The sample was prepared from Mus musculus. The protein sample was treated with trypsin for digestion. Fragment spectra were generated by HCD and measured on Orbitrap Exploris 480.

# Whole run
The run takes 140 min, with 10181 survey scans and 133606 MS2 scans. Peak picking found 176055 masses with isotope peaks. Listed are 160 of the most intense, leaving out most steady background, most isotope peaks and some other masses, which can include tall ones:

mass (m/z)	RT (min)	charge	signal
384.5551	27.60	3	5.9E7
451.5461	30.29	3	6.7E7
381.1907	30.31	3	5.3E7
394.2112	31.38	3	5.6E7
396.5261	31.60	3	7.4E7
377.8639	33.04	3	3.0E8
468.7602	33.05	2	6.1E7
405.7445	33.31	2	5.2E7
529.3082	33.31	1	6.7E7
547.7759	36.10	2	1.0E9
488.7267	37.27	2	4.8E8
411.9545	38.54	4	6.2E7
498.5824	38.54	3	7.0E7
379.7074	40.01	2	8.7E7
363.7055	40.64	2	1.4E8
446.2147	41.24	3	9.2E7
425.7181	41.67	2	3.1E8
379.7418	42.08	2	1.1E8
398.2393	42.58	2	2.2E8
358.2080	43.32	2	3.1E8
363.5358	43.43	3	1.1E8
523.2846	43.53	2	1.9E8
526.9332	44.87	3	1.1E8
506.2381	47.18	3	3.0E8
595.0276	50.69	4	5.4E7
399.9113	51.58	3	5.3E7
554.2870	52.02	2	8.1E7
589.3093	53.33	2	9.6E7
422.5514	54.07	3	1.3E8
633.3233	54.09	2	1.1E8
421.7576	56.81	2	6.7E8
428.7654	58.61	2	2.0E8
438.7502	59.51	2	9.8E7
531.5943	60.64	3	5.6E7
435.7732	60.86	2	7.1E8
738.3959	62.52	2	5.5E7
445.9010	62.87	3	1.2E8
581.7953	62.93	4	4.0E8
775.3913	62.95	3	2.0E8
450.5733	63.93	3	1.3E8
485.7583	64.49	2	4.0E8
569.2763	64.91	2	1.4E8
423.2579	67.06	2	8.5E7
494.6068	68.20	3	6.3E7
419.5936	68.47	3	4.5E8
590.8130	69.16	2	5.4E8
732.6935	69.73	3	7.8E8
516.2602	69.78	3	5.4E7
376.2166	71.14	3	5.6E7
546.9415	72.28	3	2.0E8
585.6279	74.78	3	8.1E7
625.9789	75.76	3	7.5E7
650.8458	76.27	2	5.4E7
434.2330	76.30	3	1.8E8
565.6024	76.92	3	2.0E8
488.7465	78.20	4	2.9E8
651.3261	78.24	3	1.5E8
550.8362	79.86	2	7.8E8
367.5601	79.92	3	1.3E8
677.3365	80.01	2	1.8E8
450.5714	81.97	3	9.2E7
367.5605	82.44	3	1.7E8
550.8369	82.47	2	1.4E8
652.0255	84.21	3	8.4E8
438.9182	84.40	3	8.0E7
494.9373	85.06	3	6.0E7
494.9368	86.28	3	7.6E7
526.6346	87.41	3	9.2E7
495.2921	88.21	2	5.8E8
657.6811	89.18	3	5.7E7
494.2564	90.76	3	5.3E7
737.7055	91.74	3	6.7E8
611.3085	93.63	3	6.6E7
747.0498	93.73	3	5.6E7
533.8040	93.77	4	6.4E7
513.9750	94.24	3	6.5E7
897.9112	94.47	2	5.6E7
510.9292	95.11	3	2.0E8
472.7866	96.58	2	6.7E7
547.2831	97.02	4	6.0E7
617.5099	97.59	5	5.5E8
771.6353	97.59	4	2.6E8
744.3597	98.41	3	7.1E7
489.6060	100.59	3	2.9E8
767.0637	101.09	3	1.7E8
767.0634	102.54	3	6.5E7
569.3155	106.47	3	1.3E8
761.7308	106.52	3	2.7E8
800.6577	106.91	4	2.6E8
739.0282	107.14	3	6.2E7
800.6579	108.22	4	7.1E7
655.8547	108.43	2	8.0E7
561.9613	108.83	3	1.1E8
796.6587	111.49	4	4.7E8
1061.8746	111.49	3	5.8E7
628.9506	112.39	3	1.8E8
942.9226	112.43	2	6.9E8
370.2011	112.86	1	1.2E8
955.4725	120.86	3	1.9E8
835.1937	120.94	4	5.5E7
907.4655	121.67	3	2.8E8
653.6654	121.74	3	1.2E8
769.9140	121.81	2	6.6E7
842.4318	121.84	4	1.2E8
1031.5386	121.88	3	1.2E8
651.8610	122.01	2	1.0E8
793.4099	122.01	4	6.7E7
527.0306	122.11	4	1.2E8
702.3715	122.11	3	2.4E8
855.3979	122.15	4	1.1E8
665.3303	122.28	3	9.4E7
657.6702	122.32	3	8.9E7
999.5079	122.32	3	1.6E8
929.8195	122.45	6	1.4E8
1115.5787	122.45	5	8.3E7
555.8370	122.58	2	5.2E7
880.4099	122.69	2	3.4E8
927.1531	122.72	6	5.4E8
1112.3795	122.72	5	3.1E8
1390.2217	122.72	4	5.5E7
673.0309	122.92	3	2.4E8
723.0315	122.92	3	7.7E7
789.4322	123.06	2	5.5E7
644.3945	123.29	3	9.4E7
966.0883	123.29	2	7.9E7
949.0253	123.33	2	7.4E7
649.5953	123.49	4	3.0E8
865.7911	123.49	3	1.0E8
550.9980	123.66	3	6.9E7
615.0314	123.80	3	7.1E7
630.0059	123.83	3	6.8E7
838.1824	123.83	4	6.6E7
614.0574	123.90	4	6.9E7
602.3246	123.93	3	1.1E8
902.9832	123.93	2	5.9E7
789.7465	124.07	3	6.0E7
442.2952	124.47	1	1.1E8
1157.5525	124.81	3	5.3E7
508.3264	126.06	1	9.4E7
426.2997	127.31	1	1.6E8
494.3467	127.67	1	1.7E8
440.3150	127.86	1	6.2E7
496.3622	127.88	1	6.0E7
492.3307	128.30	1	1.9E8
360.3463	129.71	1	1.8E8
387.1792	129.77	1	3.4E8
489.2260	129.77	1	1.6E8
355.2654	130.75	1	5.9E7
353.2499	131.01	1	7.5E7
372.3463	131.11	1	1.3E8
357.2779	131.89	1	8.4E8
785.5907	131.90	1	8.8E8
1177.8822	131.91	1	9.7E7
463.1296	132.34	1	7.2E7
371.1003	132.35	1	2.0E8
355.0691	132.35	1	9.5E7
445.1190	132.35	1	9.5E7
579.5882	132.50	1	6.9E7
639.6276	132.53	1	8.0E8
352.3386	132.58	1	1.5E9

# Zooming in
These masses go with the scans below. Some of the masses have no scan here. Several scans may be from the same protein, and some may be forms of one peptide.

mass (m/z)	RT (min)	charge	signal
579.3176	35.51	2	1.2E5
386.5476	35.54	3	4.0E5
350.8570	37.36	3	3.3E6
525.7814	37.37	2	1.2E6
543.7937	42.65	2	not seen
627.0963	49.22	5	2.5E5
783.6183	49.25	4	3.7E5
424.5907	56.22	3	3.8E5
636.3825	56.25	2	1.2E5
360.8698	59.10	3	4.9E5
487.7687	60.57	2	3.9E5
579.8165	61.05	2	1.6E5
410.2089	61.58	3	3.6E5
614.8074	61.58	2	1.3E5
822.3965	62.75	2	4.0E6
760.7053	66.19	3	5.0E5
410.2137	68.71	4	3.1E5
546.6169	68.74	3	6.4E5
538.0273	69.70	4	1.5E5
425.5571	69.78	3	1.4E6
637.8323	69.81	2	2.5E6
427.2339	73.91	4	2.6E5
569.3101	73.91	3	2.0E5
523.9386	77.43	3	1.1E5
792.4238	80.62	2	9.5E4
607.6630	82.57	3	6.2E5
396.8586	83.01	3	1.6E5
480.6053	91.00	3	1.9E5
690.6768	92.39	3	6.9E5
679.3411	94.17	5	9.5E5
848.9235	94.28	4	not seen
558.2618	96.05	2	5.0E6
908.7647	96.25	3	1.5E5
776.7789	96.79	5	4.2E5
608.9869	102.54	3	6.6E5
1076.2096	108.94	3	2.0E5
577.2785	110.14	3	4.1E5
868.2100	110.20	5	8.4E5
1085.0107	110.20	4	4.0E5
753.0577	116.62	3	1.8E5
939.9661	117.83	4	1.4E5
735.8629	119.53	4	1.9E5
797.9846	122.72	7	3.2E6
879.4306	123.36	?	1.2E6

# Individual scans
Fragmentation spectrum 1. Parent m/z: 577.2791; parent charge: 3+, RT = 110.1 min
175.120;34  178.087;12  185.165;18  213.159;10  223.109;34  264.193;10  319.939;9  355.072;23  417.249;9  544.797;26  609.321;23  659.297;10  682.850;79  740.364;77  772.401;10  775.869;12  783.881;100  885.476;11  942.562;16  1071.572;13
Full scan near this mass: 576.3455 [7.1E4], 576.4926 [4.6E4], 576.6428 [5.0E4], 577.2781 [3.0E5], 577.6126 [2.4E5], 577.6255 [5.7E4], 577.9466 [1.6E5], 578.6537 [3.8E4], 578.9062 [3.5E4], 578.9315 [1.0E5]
Fragment annotation:
| m/z | ion |
|---|---|
| 175.120 | y1+ |
| 417.249 | y3+ |
| 544.797 | y8++ |
| 609.321 | y9++ |
| 682.850 | y10++ |
| 740.364 | y11++ |
| 783.881 | y12++ |
| 772.401 | y6-NH3+ |
| 885.476 | y7-NH3+ |
| 1071.572 | y8-NH3+ |
| 223.109 | a2+ |
Proposed peptide: YSDFEWLRSELER - 99%

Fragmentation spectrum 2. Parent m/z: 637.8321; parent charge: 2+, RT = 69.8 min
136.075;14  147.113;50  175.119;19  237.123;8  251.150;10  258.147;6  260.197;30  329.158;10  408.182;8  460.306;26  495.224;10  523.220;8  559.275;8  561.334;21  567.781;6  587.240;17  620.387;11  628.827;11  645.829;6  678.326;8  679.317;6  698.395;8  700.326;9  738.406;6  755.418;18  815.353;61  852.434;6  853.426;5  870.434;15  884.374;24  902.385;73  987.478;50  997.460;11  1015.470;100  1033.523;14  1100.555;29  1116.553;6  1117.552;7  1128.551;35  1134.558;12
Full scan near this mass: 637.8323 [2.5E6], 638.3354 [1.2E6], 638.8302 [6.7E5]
Fragment annotation:
| m/z | ion |
|---|---|
| 147.113 | y1+ |
| 260.197 | y2+ |
| 329.158 | b3+ |
| 587.240 | b5+ |
| 700.326 | b6+ |
| 815.353 | b7+ |
| 408.182 | b7++ |
| 902.385 | b8+ |
| 1015.470 | b9+ |
| 1128.551 | b10+ |
| 1100.555 | y10-H2O+ |
| 884.374 | b8-H2O+ |
| 997.460 | b9-H2O+ |
| 987.478 | a9+ |
| 628.827 | precursor-H2O++ |
Proposed peptide: RGDEELDSLIK - 99%

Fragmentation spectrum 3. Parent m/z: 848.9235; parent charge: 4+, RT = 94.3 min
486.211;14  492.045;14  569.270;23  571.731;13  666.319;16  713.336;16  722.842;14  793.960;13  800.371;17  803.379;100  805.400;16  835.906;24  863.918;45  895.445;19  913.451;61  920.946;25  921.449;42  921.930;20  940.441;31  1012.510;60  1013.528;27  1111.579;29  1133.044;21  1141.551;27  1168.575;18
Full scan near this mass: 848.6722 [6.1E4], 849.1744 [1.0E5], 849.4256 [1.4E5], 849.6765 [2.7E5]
Fragment annotation:
| m/z | ion |
|---|---|
| 569.270 | y5+ |
| 803.379 | y7+ |
| 940.441 | y8+ |
| 666.319 | y11++ |
| 722.842 | y12++ |
| 863.918 | y15++ |
| 920.946 | y16++ |
| 1141.551 | y21++ |
| 486.211 | b4+ |
| 713.336 | b7+ |
| 800.371 | b8+ |
| 913.451 | b9+ |
| 1012.510 | b10+ |
| 1111.579 | b11+ |
| 1133.044 | y21-NH3++ |
| 895.445 | b9-H2O+ |
| 1168.575 | b23-H2O++ |
| 921.449 | y16++ M+1 |
Proposed peptide: YQGHVGASLVVGGVDLNGPQLYEVHPHGSYSR - 90%

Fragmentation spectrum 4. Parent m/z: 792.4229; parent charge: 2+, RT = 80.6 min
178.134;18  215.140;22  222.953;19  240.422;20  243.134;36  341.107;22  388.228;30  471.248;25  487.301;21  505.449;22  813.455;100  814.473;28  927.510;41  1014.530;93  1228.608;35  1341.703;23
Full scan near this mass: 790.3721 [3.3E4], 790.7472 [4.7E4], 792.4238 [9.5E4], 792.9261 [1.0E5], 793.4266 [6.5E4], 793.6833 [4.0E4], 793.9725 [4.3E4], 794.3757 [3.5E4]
Fragment annotation:
| m/z | ion |
|---|---|
| 388.228 | y4+ |
| 487.301 | y5+ |
| 813.455 | y8+ |
| 927.510 | y9+ |
| 1014.530 | y10+ |
| 1228.608 | y12+ |
| 1341.703 | y13+ |
| 243.134 | b2+ |
| 471.248 | b4+ |
| 215.140 | a2+ |
Proposed peptide: LEIDVSNPQTVGVGR - 99%

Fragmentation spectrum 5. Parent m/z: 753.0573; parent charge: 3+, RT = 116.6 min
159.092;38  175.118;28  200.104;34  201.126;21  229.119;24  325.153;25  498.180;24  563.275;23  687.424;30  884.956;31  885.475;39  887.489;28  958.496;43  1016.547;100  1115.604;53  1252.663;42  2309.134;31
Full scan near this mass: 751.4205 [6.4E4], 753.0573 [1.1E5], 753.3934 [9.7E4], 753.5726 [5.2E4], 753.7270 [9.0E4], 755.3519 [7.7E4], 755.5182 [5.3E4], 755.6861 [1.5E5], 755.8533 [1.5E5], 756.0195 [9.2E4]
Fragment annotation:
| m/z | ion |
|---|---|
| 175.118 | y1+ |
| 687.424 | y6+ |
| 887.489 | y8+ |
| 1016.547 | y9+ |
| 1115.604 | y10+ |
| 1252.663 | y11+ |
| 884.956 | y16++ |
| 958.496 | y17++ |
| 200.104 | b2+ |
| 325.153 | b4-NH3+ |
| 563.275 | b11-NH3++ |
| 229.119 | int. VE |
Proposed peptide: QAAAFTTSVQHVEAELSAQIR - 90%

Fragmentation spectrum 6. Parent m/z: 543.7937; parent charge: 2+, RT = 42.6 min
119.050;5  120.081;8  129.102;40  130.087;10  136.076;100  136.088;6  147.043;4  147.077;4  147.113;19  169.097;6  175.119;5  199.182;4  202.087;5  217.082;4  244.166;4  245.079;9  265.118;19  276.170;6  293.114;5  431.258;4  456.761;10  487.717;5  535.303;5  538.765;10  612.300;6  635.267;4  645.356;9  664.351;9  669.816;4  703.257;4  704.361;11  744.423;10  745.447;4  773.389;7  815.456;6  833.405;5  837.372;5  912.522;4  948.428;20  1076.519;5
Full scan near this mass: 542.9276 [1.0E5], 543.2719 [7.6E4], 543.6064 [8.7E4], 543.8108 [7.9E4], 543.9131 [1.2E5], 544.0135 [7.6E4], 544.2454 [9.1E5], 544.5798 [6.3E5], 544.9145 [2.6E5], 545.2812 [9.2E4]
Fragment annotation:
| m/z | ion |
|---|---|
| 147.113 | y1+ |
| 645.356 | y6+ |
| 744.423 | y7+ |
| 815.456 | y8+ |
| 912.522 | y9+ |
| 456.761 | y9++ |
| 129.102 | y1-H2O+ |
| 130.087 | y1-NH3+ |
| 147.077 | a2+ |
Proposed peptide: SSPAVAQGLEK - 99%

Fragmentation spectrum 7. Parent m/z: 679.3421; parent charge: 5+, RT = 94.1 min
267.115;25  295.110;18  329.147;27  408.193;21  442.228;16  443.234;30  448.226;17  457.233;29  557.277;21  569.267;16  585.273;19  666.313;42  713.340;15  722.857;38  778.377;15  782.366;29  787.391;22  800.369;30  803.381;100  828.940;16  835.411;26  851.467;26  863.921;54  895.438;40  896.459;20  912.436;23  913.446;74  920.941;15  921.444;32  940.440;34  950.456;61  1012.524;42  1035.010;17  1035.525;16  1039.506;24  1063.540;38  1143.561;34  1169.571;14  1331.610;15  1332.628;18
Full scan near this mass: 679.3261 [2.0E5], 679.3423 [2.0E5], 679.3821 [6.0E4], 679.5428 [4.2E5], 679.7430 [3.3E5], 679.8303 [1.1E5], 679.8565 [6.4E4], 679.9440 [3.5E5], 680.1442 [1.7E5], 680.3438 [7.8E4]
The same neutral mass as scan 3, in a different charge state and at about the same time. Recurring here: scan 3's b10+, y5+, y7+, y8+, y11++, y12++, y15++ and y16++.
Fragment annotation:
| m/z | ion |
|---|---|
| 569.267 | y5+ |
| 803.381 | y7+ |
| 940.440 | y8+ |
| 1039.506 | y9+ |
| 1331.610 | y11+ |
| 666.313 | y11++ |
| 722.857 | y12++ |
| 835.411 | y14++ |
| 557.277 | y14+++ |
| 863.921 | y15++ |
| 920.941 | y16++ |
| 1035.010 | y18++ |
| 585.273 | b5+ |
| 713.340 | b7+ |
| 800.369 | b8+ |
| 913.446 | b9+ |
| 457.233 | b9++ |
| 1012.524 | b10+ |
| 896.459 | b26+++ |
| 408.193 | y3-NH3+ |
| 778.377 | y13-NH3++ |
| 912.436 | y16-NH3++ |
| 782.366 | b8-H2O+ |
| 895.438 | b9-H2O+ |
| 448.226 | b9-H2O++ |
| 329.147 | int. GGVD |
| 442.228 | int. VDLN |
| 921.444 | y16++ M+1 |
Proposed peptide: YQGHVGASLVVGGVDLNGPQLYEVHPHGSYSR - 99%

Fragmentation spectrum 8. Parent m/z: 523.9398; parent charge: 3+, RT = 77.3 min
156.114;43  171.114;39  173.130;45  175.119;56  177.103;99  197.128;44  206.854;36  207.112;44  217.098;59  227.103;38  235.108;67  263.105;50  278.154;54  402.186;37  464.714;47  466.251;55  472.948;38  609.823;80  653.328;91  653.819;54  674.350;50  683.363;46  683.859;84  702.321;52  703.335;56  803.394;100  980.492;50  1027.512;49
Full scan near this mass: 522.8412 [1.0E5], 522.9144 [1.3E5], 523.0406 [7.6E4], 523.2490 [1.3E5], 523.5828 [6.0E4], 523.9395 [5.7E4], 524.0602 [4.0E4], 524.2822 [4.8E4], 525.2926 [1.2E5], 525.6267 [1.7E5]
Fragment annotation:
| m/z | ion |
|---|---|
| 175.119 | y1+ |
| 674.350 | y6+ |
| 803.394 | y7+ |
| 466.251 | y8++ |
| 609.823 | y11++ |
| 683.363 | y12++ |
| 177.103 | a2+ |
Proposed peptide: GFFSSLKENGSQLR - 90%

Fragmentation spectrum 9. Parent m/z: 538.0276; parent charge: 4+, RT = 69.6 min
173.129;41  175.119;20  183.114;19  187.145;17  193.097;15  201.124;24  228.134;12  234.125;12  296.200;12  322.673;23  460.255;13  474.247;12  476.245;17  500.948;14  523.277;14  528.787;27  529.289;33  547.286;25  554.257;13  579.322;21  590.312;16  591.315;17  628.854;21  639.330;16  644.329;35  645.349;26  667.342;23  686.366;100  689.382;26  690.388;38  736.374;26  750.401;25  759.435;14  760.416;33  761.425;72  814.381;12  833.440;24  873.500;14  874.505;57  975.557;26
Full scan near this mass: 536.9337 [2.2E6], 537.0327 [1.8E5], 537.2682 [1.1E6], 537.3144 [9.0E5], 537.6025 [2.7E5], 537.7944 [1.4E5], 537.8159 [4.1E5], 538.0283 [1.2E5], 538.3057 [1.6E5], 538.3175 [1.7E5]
Fragment annotation:
| m/z | ion |
|---|---|
| 175.119 | y1+ |
| 476.245 | y4+ |
| 547.286 | y5+ |
| 644.329 | y6+ |
| 322.673 | y6++ |
| 639.330 | b12++ |
Proposed peptide: KDLAHTPSQLEGLDPATEAR - 90%

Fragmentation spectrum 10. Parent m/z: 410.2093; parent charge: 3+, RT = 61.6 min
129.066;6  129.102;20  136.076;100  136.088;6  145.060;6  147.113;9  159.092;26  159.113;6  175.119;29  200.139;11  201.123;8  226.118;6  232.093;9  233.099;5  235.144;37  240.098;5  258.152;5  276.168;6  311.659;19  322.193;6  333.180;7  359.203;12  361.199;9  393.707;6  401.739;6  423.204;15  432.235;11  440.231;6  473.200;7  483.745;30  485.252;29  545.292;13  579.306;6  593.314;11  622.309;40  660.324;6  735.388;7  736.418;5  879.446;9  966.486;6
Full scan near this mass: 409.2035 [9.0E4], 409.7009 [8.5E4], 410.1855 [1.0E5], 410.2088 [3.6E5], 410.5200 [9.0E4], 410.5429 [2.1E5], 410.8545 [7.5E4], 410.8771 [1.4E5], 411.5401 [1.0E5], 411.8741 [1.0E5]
Fragment annotation:
| m/z | ion |
|---|---|
| 175.119 | y1+ |
| 322.193 | y2+ |
| 485.252 | y3+ |
| 622.309 | y4+ |
| 311.659 | y4++ |
| 735.388 | y5+ |
| 879.446 | y7+ |
| 440.231 | y7++ |
| 966.486 | y8+ |
| 483.745 | y8++ |
| 235.144 | a2+ |
| 145.060 | int. SG |
| 201.123 | int. SL |
| 232.093 | int. SGS |
| 136.076 | imm Y |
Proposed peptide: YVSGSLHYFR - 99%

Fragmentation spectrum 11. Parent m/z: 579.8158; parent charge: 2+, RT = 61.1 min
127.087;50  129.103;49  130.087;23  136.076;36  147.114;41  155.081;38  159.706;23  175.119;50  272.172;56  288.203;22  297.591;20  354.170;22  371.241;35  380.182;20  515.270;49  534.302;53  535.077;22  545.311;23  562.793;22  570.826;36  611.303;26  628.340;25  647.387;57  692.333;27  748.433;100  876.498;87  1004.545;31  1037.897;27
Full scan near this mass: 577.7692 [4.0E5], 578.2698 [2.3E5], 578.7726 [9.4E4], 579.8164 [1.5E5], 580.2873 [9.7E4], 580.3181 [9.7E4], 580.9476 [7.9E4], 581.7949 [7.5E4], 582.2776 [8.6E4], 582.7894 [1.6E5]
Fragment annotation:
| m/z | ion |
|---|---|
| 175.119 | y1+ |
| 272.172 | y2+ |
| 371.241 | y3+ |
| 534.302 | y4+ |
| 647.387 | y5+ |
| 748.433 | y6+ |
| 876.498 | y7+ |
| 1004.545 | y8+ |
| 155.081 | b2+ |
| 127.087 | a2+ |
| 136.076 | imm Y |
Proposed peptide: GPQQTLYVPR - 99%

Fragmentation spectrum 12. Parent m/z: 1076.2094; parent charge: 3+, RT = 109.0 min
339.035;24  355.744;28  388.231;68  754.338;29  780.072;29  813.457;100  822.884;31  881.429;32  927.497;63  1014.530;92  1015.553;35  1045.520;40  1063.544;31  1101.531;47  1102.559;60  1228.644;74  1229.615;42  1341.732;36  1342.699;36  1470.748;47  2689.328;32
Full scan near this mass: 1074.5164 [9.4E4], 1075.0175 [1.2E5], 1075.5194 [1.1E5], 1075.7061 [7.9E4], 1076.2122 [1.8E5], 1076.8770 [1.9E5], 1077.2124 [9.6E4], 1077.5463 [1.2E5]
Relative to scan 4, this peptide measures about 1642.78 Da heavier. Recurring here: scan 4's y4+, y8+, y9+ and y10+.
Fragment annotation:
| m/z | ion |
|---|---|
| 388.231 | y4+ |
| 813.457 | y8+ |
| 927.497 | y9+ |
| 1014.530 | y10+ |
| 1228.644 | y12+ |
| 1470.748 | y14+ |
| 1063.544 | y20++ |
| 1101.531 | b10+ |
Proposed peptide: KPQNLNDAYGPPSNFLEIDVSNPQTVGVGR - 90%

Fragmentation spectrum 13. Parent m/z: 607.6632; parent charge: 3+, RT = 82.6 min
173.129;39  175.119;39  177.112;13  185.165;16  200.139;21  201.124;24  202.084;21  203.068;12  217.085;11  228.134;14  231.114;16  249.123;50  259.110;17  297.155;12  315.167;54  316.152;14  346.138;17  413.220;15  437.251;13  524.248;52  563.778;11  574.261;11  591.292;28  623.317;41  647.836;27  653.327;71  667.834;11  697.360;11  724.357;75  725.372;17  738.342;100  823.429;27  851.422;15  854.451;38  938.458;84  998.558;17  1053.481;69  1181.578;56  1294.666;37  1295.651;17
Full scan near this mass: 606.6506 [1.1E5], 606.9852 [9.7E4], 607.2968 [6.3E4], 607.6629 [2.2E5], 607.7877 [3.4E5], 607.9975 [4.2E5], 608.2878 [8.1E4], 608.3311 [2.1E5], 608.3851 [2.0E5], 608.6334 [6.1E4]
Fragment annotation:
| m/z | ion |
|---|---|
| 175.119 | y1+ |
| 437.251 | y3+ |
| 653.327 | y5+ |
| 724.357 | y6+ |
| 823.429 | y7+ |
| 938.458 | y8+ |
| 1053.481 | y9+ |
| 1181.578 | y10+ |
| 591.292 | y10++ |
| 1294.666 | y11+ |
| 647.836 | y11++ |
| 697.360 | y12++ |
| 854.451 | y15++ |
| 201.124 | b2+ |
| 315.167 | b3+ |
| 998.558 | b9+ |
| 297.155 | b3-H2O+ |
| 173.129 | a2+ |
| 200.139 | int. NI-CO |
| 202.084 | int. SN |
| 228.134 | int. NI |
| 316.152 | int. SEV |
Proposed peptide: ISNIVIKDDVASEVYR - 99%
Looks chimeric with: EFSIDVGYER (2+, m/z 607.79): y4+ 524.248, y5+ 623.317, y6+ 738.342, y7+ 851.422

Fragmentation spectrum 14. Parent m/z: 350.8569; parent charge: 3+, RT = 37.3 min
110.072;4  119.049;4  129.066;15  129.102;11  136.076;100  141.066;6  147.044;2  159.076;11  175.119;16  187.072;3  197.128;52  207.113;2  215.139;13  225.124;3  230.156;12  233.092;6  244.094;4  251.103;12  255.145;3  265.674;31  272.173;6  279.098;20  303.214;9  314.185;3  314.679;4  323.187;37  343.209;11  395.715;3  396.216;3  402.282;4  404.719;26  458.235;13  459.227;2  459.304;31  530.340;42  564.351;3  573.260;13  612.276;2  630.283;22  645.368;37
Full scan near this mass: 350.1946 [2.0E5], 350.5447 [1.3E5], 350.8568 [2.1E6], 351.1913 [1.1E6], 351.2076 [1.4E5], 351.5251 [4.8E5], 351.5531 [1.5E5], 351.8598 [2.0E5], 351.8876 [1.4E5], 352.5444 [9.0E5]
Fragment annotation:
| m/z | ion |
|---|---|
| 175.119 | y1+ |
| 303.214 | y2+ |
| 402.282 | y3+ |
| 459.304 | y4+ |
| 230.156 | y4++ |
| 530.340 | y5+ |
| 265.674 | y5++ |
| 645.368 | y6+ |
| 323.187 | y6++ |
| 404.719 | y7++ |
| 314.185 | y6-H2O++ |
| 395.715 | y7-H2O++ |
| 225.124 | b2-H2O+ |
| 215.139 | a2+ |
| 129.066 | int. AG |
| 159.076 | int. DA-CO |
| 187.072 | int. DA |
| 244.094 | int. DAG |
| 251.103 | int. YD-CO |
| 279.098 | int. YD |
| 136.076 | imm Y |
Proposed peptide: ELYDAGVKR - 99%

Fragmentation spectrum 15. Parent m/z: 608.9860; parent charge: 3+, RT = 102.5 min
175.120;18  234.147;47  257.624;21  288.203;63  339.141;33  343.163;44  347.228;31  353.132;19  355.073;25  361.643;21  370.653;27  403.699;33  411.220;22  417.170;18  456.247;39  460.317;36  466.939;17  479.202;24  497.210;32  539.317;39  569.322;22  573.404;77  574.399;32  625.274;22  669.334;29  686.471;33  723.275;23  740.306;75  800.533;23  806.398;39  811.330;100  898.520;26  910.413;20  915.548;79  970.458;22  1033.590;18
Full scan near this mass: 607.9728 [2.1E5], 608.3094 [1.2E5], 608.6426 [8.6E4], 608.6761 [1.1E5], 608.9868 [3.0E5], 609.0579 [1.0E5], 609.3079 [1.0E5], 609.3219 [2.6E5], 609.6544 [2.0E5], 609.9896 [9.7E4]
Fragment annotation:
| m/z | ion |
|---|---|
| 234.147 | y2+ |
| 347.228 | y3+ |
| 460.317 | y4+ |
| 573.404 | y5+ |
| 686.471 | y6+ |
| 800.533 | y7+ |
| 915.548 | y8+ |
| 339.141 | b3+ |
| 497.210 | b5+ |
| 625.274 | b6+ |
| 740.306 | b7+ |
| 370.653 | b7++ |
| 811.330 | b8+ |
| 910.413 | b9+ |
| 898.520 | y8-NH3+ |
| 479.202 | b5-H2O+ |
| 723.275 | b7-NH3+ |
| 361.643 | b7-H2O++ |
| 343.163 | int. DNL |
| 456.247 | int. DNLL |
Proposed peptide: SNHSAQDAVDNLLLLSK - 99%

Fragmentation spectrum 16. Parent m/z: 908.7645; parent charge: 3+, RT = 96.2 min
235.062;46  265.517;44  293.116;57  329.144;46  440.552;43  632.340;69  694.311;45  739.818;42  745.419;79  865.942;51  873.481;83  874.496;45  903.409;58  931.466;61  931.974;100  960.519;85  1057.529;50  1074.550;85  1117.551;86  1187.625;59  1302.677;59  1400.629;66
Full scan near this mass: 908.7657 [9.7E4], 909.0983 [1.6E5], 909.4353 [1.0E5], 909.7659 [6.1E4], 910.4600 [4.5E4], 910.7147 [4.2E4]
Fragment annotation:
| m/z | ion |
|---|---|
| 632.340 | y5+ |
| 745.419 | y6+ |
| 873.481 | y7+ |
| 960.519 | y8+ |
| 1074.550 | y9+ |
| 1187.625 | y10+ |
| 1302.677 | y11+ |
| 865.942 | y15++ |
| 931.466 | y16++ |
| 329.144 | b3+ |
| 1057.529 | y9-NH3+ |
| 293.116 | int. EY |
| 931.974 | y16++ M+1 |
Proposed peptide: QAEYEELMGQKDDLNSQLQESLR - 90%

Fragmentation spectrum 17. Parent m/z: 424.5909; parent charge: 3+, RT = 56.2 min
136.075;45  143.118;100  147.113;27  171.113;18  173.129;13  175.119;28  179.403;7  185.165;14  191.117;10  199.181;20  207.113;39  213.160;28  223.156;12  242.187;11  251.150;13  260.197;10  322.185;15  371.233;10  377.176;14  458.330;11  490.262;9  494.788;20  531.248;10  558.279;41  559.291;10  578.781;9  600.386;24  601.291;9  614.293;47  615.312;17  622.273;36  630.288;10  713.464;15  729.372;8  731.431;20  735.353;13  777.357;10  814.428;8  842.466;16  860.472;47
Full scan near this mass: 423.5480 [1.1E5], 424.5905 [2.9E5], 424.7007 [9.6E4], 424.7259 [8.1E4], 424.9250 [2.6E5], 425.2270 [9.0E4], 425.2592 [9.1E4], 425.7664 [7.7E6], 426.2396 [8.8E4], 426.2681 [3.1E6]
Fragment annotation:
| m/z | ion |
|---|---|
| 147.113 | y1+ |
| 260.197 | y2+ |
| 458.330 | y4+ |
| 731.431 | y7+ |
| 860.472 | y8+ |
| 494.788 | y9++ |
| 171.113 | b2+ |
| 814.428 | b8+ |
| 242.187 | y2-H2O+ |
| 842.466 | y8-H2O+ |
| 143.118 | a2+ |
Proposed peptide: AVLKEGTDVVIK - 99%

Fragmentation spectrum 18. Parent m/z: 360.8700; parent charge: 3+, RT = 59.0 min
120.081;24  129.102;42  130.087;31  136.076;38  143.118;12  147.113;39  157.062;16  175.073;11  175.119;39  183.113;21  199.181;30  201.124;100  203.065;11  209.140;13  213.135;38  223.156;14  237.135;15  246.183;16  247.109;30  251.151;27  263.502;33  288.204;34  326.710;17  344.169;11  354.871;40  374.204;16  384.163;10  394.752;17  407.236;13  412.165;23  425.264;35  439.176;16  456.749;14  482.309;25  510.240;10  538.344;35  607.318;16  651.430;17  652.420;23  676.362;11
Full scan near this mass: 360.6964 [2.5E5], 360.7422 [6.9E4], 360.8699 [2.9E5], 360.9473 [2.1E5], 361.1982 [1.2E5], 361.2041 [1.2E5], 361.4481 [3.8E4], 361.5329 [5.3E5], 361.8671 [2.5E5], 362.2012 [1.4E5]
Fragment annotation:
| m/z | ion |
|---|---|
| 175.119 | y1+ |
| 288.204 | y2+ |
| 425.264 | y3+ |
| 213.135 | y3++ |
| 538.344 | y4+ |
| 651.430 | y5+ |
| 394.752 | y6++ |
| 263.502 | y6+++ |
| 412.165 | b3-H2O+ |
| 354.871 | precursor-H2O+++ |
| 136.076 | imm Y |
Proposed peptide: EYHLLHLR - 99%

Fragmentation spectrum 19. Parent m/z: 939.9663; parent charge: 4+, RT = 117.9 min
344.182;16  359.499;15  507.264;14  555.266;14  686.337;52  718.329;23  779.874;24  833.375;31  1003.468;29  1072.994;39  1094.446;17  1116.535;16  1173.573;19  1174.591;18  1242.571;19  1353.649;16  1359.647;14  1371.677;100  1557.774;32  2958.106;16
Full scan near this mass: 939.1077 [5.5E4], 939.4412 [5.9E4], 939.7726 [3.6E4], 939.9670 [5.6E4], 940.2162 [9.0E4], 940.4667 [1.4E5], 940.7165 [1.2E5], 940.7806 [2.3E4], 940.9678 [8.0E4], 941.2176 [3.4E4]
Fragment annotation:
| m/z | ion |
|---|---|
| 555.266 | y4+ |
| 718.329 | y5+ |
| 1116.535 | y9+ |
| 1173.573 | y10+ |
| 1371.677 | y12+ |
| 686.337 | y12++ |
| 1557.774 | y13+ |
| 344.182 | b3+ |
| 1003.468 | b10+ |
| 1353.649 | y12-H2O+ |
Proposed peptide: IETAAMDGTLRETLVQDNIQWPTGLAVDYHNER - 90%

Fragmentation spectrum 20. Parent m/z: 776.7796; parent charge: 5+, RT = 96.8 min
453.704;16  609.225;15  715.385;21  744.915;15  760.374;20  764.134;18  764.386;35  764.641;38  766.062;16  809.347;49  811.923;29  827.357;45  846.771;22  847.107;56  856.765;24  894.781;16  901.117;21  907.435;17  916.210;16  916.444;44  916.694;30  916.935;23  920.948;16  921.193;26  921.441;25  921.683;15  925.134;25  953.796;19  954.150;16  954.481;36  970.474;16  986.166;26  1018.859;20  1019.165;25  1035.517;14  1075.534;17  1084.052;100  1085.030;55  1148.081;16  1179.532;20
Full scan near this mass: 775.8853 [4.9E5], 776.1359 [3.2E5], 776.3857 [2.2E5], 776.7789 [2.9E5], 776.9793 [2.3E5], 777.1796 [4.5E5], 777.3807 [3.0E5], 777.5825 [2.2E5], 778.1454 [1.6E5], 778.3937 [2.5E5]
Fragment annotation:
| m/z | ion |
|---|---|
| 715.385 | y13++ |
| 1035.517 | y18++ |
| 1084.052 | y19++ |
| 1148.081 | y20++ |
| 846.771 | y23+++ |
| 901.117 | y24+++ |
| 953.796 | y26+++ |
| 986.166 | y27+++ |
| 827.357 | b8+ |
| 1179.532 | b12+ |
| 764.386 | y14-NH3++ |
| 1075.534 | y19-NH3++ |
| 809.347 | b8-H2O+ |
| 453.704 | b9-H2O++ |
| 847.107 | y23+++ M+1 |
Proposed peptide: SLEGDHSTPPSAYGSVKPYTNFDAERDALNIETAVK - 90%

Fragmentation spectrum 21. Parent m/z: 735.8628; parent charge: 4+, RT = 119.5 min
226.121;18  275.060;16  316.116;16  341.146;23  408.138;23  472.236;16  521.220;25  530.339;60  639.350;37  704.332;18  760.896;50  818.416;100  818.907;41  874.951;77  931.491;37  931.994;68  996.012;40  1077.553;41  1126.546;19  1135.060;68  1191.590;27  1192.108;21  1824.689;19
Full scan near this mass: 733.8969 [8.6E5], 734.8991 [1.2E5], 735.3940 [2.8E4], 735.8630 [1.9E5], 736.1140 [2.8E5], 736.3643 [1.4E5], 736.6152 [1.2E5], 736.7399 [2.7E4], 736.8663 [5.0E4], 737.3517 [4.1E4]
Fragment annotation:
| m/z | ion |
|---|---|
| 530.339 | y5+ |
| 639.350 | y11++ |
| 760.896 | y13++ |
| 818.416 | y14++ |
| 874.951 | y15++ |
| 931.491 | y16++ |
| 996.012 | y17++ |
| 1077.553 | y18++ |
| 1135.060 | y19++ |
| 1191.590 | y20++ |
| 316.116 | b3+ |
| 1126.546 | y19-NH3++ |
| 408.138 | int. DYE |
| 931.994 | y16++ M+1 |
Proposed peptide: AEDGSVIDYELIDQDARELYDAGVKR - 90%

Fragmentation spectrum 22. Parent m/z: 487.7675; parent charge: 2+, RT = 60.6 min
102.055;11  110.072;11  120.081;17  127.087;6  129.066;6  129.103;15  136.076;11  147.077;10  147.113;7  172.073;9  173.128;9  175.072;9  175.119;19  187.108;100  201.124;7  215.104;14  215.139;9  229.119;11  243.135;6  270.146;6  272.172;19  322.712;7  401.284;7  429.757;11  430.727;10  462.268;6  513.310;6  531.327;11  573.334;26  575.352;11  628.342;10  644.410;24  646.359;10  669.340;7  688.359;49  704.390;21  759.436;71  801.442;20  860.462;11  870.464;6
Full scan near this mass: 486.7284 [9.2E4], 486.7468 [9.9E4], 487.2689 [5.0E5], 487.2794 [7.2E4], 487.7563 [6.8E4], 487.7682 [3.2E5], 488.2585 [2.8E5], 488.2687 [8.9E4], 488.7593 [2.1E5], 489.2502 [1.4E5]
Fragment annotation:
| m/z | ion |
|---|---|
| 175.119 | y1+ |
| 462.268 | y4+ |
| 575.352 | y5+ |
| 704.390 | y6+ |
| 172.073 | b2+ |
| 102.055 | imm E |
Proposed peptide: NGVELSSLR - 90%
Looks chimeric with: SSLDGDIIR (2+, m/z 488.26): b2+ 175.072, y3+ 401.284, y5+ 573.334, y6+ 688.359, y7+ 801.442

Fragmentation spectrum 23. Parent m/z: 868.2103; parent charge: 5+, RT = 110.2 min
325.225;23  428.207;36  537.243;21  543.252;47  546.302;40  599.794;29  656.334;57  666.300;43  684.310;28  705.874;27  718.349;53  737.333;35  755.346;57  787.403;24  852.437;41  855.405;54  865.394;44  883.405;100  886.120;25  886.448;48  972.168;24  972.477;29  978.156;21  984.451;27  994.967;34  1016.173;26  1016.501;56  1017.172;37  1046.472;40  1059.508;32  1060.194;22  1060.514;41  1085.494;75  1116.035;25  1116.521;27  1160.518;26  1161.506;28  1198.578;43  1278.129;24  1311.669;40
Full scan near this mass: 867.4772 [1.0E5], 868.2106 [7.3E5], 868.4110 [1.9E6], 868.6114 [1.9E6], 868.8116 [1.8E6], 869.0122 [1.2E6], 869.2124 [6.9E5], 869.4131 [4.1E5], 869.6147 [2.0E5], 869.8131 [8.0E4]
Fragment annotation:
| m/z | ion |
|---|---|
| 546.302 | y5+ |
| 718.349 | y7+ |
| 855.405 | y8+ |
| 428.207 | y8++ |
| 984.451 | y9+ |
| 1085.494 | y10+ |
| 543.252 | y10++ |
| 1198.578 | y11+ |
| 599.794 | y11++ |
| 1311.669 | y12+ |
| 656.334 | y12++ |
| 705.874 | y13++ |
| 994.967 | y18++ |
| 1059.508 | y19++ |
| 1116.035 | y20++ |
| 1278.129 | y23++ |
| 852.437 | y23+++ |
| 886.120 | y24+++ |
| 1016.173 | y27+++ |
| 537.243 | b6+ |
| 684.310 | b7+ |
| 755.346 | b8+ |
| 883.405 | b9+ |
| 1046.472 | b10+ |
| 1160.518 | b11+ |
| 666.300 | b7-H2O+ |
| 737.333 | b8-H2O+ |
| 865.394 | b9-H2O+ |
| 325.225 | int. PVK |
| 886.448 | y24+++ M+1 |
| 1016.501 | y27+++ M+1 |
Proposed peptide: EGAAHAFAQYNMDQFTPVKIEGYDDQVLITEHGDLGNSR - 99%

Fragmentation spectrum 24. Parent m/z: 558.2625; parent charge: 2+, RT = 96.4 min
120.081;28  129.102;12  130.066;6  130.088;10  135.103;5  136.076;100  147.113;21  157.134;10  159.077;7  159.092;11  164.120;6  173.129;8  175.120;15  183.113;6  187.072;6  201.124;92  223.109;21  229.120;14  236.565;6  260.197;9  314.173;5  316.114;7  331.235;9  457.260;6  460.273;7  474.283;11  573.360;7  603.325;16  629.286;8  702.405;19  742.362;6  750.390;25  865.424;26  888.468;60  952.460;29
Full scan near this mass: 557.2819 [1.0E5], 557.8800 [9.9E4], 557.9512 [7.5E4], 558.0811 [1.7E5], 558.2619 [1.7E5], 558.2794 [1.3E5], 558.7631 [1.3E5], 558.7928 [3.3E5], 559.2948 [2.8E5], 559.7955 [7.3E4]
Fragment annotation:
| m/z | ion |
|---|---|
| 175.120 | y1+ |
| 474.283 | y3+ |
| 603.325 | y4+ |
| 750.390 | y5+ |
| 865.424 | y6+ |
| 952.460 | y7+ |
| 457.260 | y3-NH3+ |
| 223.109 | a2+ |
| 120.081 | imm F |
| 136.076 | imm Y |
| 159.092 | imm W |
Proposed peptide: YSDFEWLR - 99%

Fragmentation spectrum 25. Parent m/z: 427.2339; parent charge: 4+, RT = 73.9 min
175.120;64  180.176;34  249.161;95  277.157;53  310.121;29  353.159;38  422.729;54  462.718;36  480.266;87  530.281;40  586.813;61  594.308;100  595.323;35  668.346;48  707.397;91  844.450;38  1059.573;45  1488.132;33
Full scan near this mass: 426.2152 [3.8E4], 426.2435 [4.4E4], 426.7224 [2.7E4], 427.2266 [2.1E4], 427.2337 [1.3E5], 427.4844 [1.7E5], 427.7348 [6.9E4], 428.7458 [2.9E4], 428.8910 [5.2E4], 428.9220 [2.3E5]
Fragment annotation:
| m/z | ion |
|---|---|
| 175.120 | y1+ |
| 480.266 | y4+ |
| 594.308 | y5+ |
| 707.397 | y6+ |
| 844.450 | y7+ |
| 422.729 | y7++ |
| 586.813 | y10++ |
| 668.346 | y11++ |
Proposed peptide: SGLIYLTNHINPHAR - 99%

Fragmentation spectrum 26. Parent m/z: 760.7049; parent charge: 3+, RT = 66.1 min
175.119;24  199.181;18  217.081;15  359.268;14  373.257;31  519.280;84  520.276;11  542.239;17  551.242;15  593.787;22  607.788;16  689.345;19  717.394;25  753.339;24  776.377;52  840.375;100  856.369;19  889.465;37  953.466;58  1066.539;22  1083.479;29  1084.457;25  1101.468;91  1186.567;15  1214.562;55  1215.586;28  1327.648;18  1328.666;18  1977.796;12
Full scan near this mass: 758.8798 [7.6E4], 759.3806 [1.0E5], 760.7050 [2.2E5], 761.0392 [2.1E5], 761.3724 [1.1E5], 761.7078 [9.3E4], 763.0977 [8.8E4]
Fragment annotation:
| m/z | ion |
|---|---|
| 519.280 | y5+ |
| 753.339 | y7+ |
| 840.375 | y8+ |
| 953.466 | y9+ |
| 1066.539 | y10+ |
| 217.081 | b2+ |
| 856.369 | b8+ |
| 1101.468 | b11+ |
| 551.242 | b11++ |
| 1214.562 | b12+ |
| 607.788 | b12++ |
| 1327.648 | b13+ |
| 689.345 | y7-CH4SO+ |
| 776.377 | y8-CH4SO+ |
| 889.465 | y9-CH4SO+ |
| 1083.479 | b11-H2O+ |
| 1084.457 | b11-NH3+ |
| 542.239 | b11-H2O++ |
| 1186.567 | a12+ |
Proposed peptide: TDLSSHSQTSGILLSSM(+15.99)PSTSK - 90%

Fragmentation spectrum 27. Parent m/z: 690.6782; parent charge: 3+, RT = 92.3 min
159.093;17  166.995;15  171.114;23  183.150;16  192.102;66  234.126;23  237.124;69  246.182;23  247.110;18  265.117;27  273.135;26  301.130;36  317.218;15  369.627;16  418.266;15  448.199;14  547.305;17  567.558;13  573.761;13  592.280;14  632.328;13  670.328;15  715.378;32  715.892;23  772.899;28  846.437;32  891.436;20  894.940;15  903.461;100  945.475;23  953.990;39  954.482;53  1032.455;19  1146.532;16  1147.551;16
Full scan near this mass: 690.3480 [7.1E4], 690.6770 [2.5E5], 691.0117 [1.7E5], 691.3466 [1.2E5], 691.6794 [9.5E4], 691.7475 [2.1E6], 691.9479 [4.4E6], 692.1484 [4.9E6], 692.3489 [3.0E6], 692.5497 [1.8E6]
Fragment annotation:
| m/z | ion |
|---|---|
| 246.182 | y2+ |
| 317.218 | y3+ |
| 418.266 | y4+ |
| 547.305 | y5+ |
| 715.378 | y13++ |
| 772.899 | y14++ |
| 846.437 | y15++ |
| 903.461 | y16++ |
| 953.990 | y17++ |
| 265.117 | b2+ |
| 894.940 | y16-NH3++ |
| 945.475 | y17-NH3++ |
| 247.110 | b2-H2O+ |
| 237.124 | a2+ |
| 171.114 | int. AV |
Proposed peptide: YTNFDAERDALNIETAVK - 99%

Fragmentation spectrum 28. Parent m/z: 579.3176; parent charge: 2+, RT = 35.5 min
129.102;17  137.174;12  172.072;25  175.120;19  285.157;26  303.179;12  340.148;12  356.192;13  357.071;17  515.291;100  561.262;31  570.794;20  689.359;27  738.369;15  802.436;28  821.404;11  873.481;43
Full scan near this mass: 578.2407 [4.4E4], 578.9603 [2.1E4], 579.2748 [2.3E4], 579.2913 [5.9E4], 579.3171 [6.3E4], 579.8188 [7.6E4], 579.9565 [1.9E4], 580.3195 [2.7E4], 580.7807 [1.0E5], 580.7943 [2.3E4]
Fragment annotation:
| m/z | ion |
|---|---|
| 175.120 | y1+ |
| 303.179 | y2+ |
| 561.262 | y4+ |
| 689.359 | y5+ |
| 802.436 | y6+ |
| 873.481 | y7+ |
| 172.072 | b2+ |
| 285.157 | b3+ |
| 356.192 | b4+ |
Proposed peptide: NGLALKEEQR - 99%

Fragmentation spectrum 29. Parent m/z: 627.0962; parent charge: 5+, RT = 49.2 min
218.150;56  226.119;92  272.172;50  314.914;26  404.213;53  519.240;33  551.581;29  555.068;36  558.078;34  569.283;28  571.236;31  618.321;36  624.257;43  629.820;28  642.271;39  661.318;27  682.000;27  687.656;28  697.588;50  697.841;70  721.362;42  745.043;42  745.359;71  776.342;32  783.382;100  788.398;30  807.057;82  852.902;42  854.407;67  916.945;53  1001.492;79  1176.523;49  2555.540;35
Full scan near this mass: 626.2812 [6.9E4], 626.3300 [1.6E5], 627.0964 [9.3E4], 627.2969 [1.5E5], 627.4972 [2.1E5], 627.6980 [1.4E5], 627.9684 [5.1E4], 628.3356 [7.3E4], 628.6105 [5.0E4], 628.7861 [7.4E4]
Fragment annotation:
| m/z | ion |
|---|---|
| 218.150 | y2+ |
| 404.213 | y4+ |
| 519.240 | y5+ |
| 661.318 | y7+ |
| 776.342 | y8+ |
| 1001.492 | y10+ |
| 629.820 | y12++ |
| 852.902 | y16++ |
| 916.945 | y17++ |
| 721.362 | y20+++ |
| 745.043 | y21+++ |
| 783.382 | y22+++ |
| 807.057 | y23+++ |
| 854.407 | y25+++ |
| 571.236 | b5+ |
| 642.271 | b6+ |
| 624.257 | b6-H2O+ |
| 226.119 | int. PQ |
Proposed peptide: ESEPQAAADATEVKESTEEKPKDAADGEAK - 99%

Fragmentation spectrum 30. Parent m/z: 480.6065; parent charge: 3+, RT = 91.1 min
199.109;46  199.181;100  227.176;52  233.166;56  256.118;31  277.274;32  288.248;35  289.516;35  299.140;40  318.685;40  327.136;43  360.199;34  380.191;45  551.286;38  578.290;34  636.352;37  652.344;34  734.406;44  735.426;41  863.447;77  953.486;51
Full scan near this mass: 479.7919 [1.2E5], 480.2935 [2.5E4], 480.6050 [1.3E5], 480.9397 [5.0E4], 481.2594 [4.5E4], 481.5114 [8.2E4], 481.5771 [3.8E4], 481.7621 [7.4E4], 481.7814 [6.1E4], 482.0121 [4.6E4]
Fragment annotation:
| m/z | ion |
|---|---|
| 636.352 | y6+ |
| 318.685 | y6++ |
| 953.486 | y9+ |
| 227.176 | b2+ |
| 199.181 | a2+ |
Proposed peptide: ILLFTTDGPHGLR - 90%

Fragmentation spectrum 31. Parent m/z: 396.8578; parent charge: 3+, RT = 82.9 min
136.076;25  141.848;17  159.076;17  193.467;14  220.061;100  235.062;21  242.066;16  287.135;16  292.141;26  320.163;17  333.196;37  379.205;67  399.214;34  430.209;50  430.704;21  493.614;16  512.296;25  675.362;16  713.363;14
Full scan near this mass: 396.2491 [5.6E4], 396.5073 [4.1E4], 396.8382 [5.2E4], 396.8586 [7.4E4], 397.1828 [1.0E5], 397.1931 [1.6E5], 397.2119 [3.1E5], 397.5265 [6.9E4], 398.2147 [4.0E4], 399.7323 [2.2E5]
Fragment annotation: nothing assigned
Proposed peptide: not identified

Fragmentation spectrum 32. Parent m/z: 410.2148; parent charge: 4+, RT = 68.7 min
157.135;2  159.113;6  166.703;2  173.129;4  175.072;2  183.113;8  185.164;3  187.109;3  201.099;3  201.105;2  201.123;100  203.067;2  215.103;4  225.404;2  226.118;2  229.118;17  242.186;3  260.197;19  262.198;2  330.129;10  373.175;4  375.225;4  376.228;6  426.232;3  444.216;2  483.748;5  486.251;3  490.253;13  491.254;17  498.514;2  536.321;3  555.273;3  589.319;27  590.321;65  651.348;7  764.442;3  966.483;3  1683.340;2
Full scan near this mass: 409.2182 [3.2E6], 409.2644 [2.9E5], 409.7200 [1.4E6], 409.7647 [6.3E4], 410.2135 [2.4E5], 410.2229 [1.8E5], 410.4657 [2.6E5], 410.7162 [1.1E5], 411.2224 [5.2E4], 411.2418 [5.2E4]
Fragment annotation:
| m/z | ion |
|---|---|
| 536.321 | y4+ |
| 651.348 | y5+ |
| 764.442 | y6+ |
| 426.232 | y7++ |
| 966.483 | y8+ |
| 483.748 | y8++ |
| 373.175 | b3+ |
| 486.251 | b4+ |
| 226.118 | b2-H2O+ |
| 555.273 | b5-H2O+ |
Proposed peptide: KDEISVDSLDFNKK - 90%

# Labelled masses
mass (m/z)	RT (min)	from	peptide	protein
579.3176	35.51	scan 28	NGLALKEEQR	Ikzf1
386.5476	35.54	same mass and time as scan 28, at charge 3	NGLALKEEQR	Ikzf1
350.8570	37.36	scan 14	ELYDAGVKR	Anxa2
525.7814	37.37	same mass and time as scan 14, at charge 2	ELYDAGVKR	Anxa2
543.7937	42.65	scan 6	SSPAVAQGLEK	Glb1l
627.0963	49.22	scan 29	ESEPQAAADATEVKESTEEKPKDAADGEAK	Basp1
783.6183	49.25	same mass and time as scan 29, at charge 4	ESEPQAAADATEVKESTEEKPKDAADGEAK	Basp1
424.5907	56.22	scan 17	AVLKEGTDVVIK	Iars2
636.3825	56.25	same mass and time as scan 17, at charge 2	AVLKEGTDVVIK	Iars2
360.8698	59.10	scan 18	EYHLLHLR	Igbp1
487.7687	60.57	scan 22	NGVELSSLR	Gripap1
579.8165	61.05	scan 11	GPQQTLYVPR	Glb1l
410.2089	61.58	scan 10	YVSGSLHYFR	Glb1l
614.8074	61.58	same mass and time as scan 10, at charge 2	YVSGSLHYFR	Glb1l
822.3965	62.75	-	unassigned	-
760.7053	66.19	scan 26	TDLSSHSQTSGILLSSM(+15.99)PSTSK	Adgre1
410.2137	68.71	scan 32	KDEISVDSLDFNKK	Ppp2r2a (or a close relative)
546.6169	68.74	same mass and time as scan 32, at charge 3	KDEISVDSLDFNKK	Ppp2r2a (or a close relative)
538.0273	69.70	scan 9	KDLAHTPSQLEGLDPATEAR	Ccnk
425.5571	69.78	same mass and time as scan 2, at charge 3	RGDEELDSLIK	H2az1 (or a close relative)
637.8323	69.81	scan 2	RGDEELDSLIK	H2az1 (or a close relative)
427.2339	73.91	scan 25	SGLIYLTNHINPHAR	Ikzf1
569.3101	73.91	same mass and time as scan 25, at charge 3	SGLIYLTNHINPHAR	Ikzf1
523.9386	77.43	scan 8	GFFSSLKENGSQLR	Erap1
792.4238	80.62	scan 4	LEIDVSNPQTVGVGR	Snx3
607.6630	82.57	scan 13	ISNIVIKDDVASEVYR	Pigs
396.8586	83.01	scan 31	unassigned	-
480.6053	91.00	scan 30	ILLFTTDGPHGLR	Glb1l
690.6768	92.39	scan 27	YTNFDAERDALNIETAVK	Anxa2
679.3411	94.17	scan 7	YQGHVGASLVVGGVDLNGPQLYEVHPHGSYSR	Psmb10
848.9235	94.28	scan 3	YQGHVGASLVVGGVDLNGPQLYEVHPHGSYSR	Psmb10
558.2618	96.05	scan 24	YSDFEWLR	Snx3
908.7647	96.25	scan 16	QAEYEELMGQKDDLNSQLQESLR	Gripap1
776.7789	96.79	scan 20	SLEGDHSTPPSAYGSVKPYTNFDAERDALNIETAVK	Anxa2
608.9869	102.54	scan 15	SNHSAQDAVDNLLLLSK	Ikzf1
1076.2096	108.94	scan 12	KPQNLNDAYGPPSNFLEIDVSNPQTVGVGR	Snx3
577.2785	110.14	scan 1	YSDFEWLRSELER	Snx3
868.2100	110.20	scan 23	EGAAHAFAQYNMDQFTPVKIEGYDDQVLITEHGDLGNSR	Capza1
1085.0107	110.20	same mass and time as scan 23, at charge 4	EGAAHAFAQYNMDQFTPVKIEGYDDQVLITEHGDLGNSR	Capza1
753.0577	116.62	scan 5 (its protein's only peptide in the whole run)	QAAAFTTSVQHVEAELSAQIR	Med11 (rests on one peptide)
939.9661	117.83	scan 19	IETAAMDGTLRETLVQDNIQWPTGLAVDYHNER	Lrp1
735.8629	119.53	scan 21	AEDGSVIDYELIDQDARELYDAGVKR	Anxa2
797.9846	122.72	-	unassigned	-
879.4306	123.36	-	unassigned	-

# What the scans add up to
- Scans 1, 4, 12 and 24: 4 peptides of Sorting nexin-3 (Snx3, O70492). These scans cover residues 14-43 and 71-83 of its 162 residues.
- Scans 6, 10, 11 and 30: 4 peptides of Beta-galactosidase-1-like protein (Glb1l, Q8VC60). These scans cover residues 44-53, 209-221, 277-287 and 577-586 of its 646 residues.
- Scans 14, 20, 21 and 27: 4 peptides of Annexin A2 (Anxa2, P07356). These scans cover residues 12-47 and 180-205 of its 339 residues.
- Scans 15, 25 and 28: 3 peptides of DNA-binding protein Ikaros (Ikzf1, Q03267). These scans cover residues 357-373 and 404-428 of its 517 residues.
- Scans 16 and 22: 2 peptides of GRIP1-associated protein 1 (Gripap1, Q8VD04). These scans cover residues 34-42 and 339-361 of its 806 residues.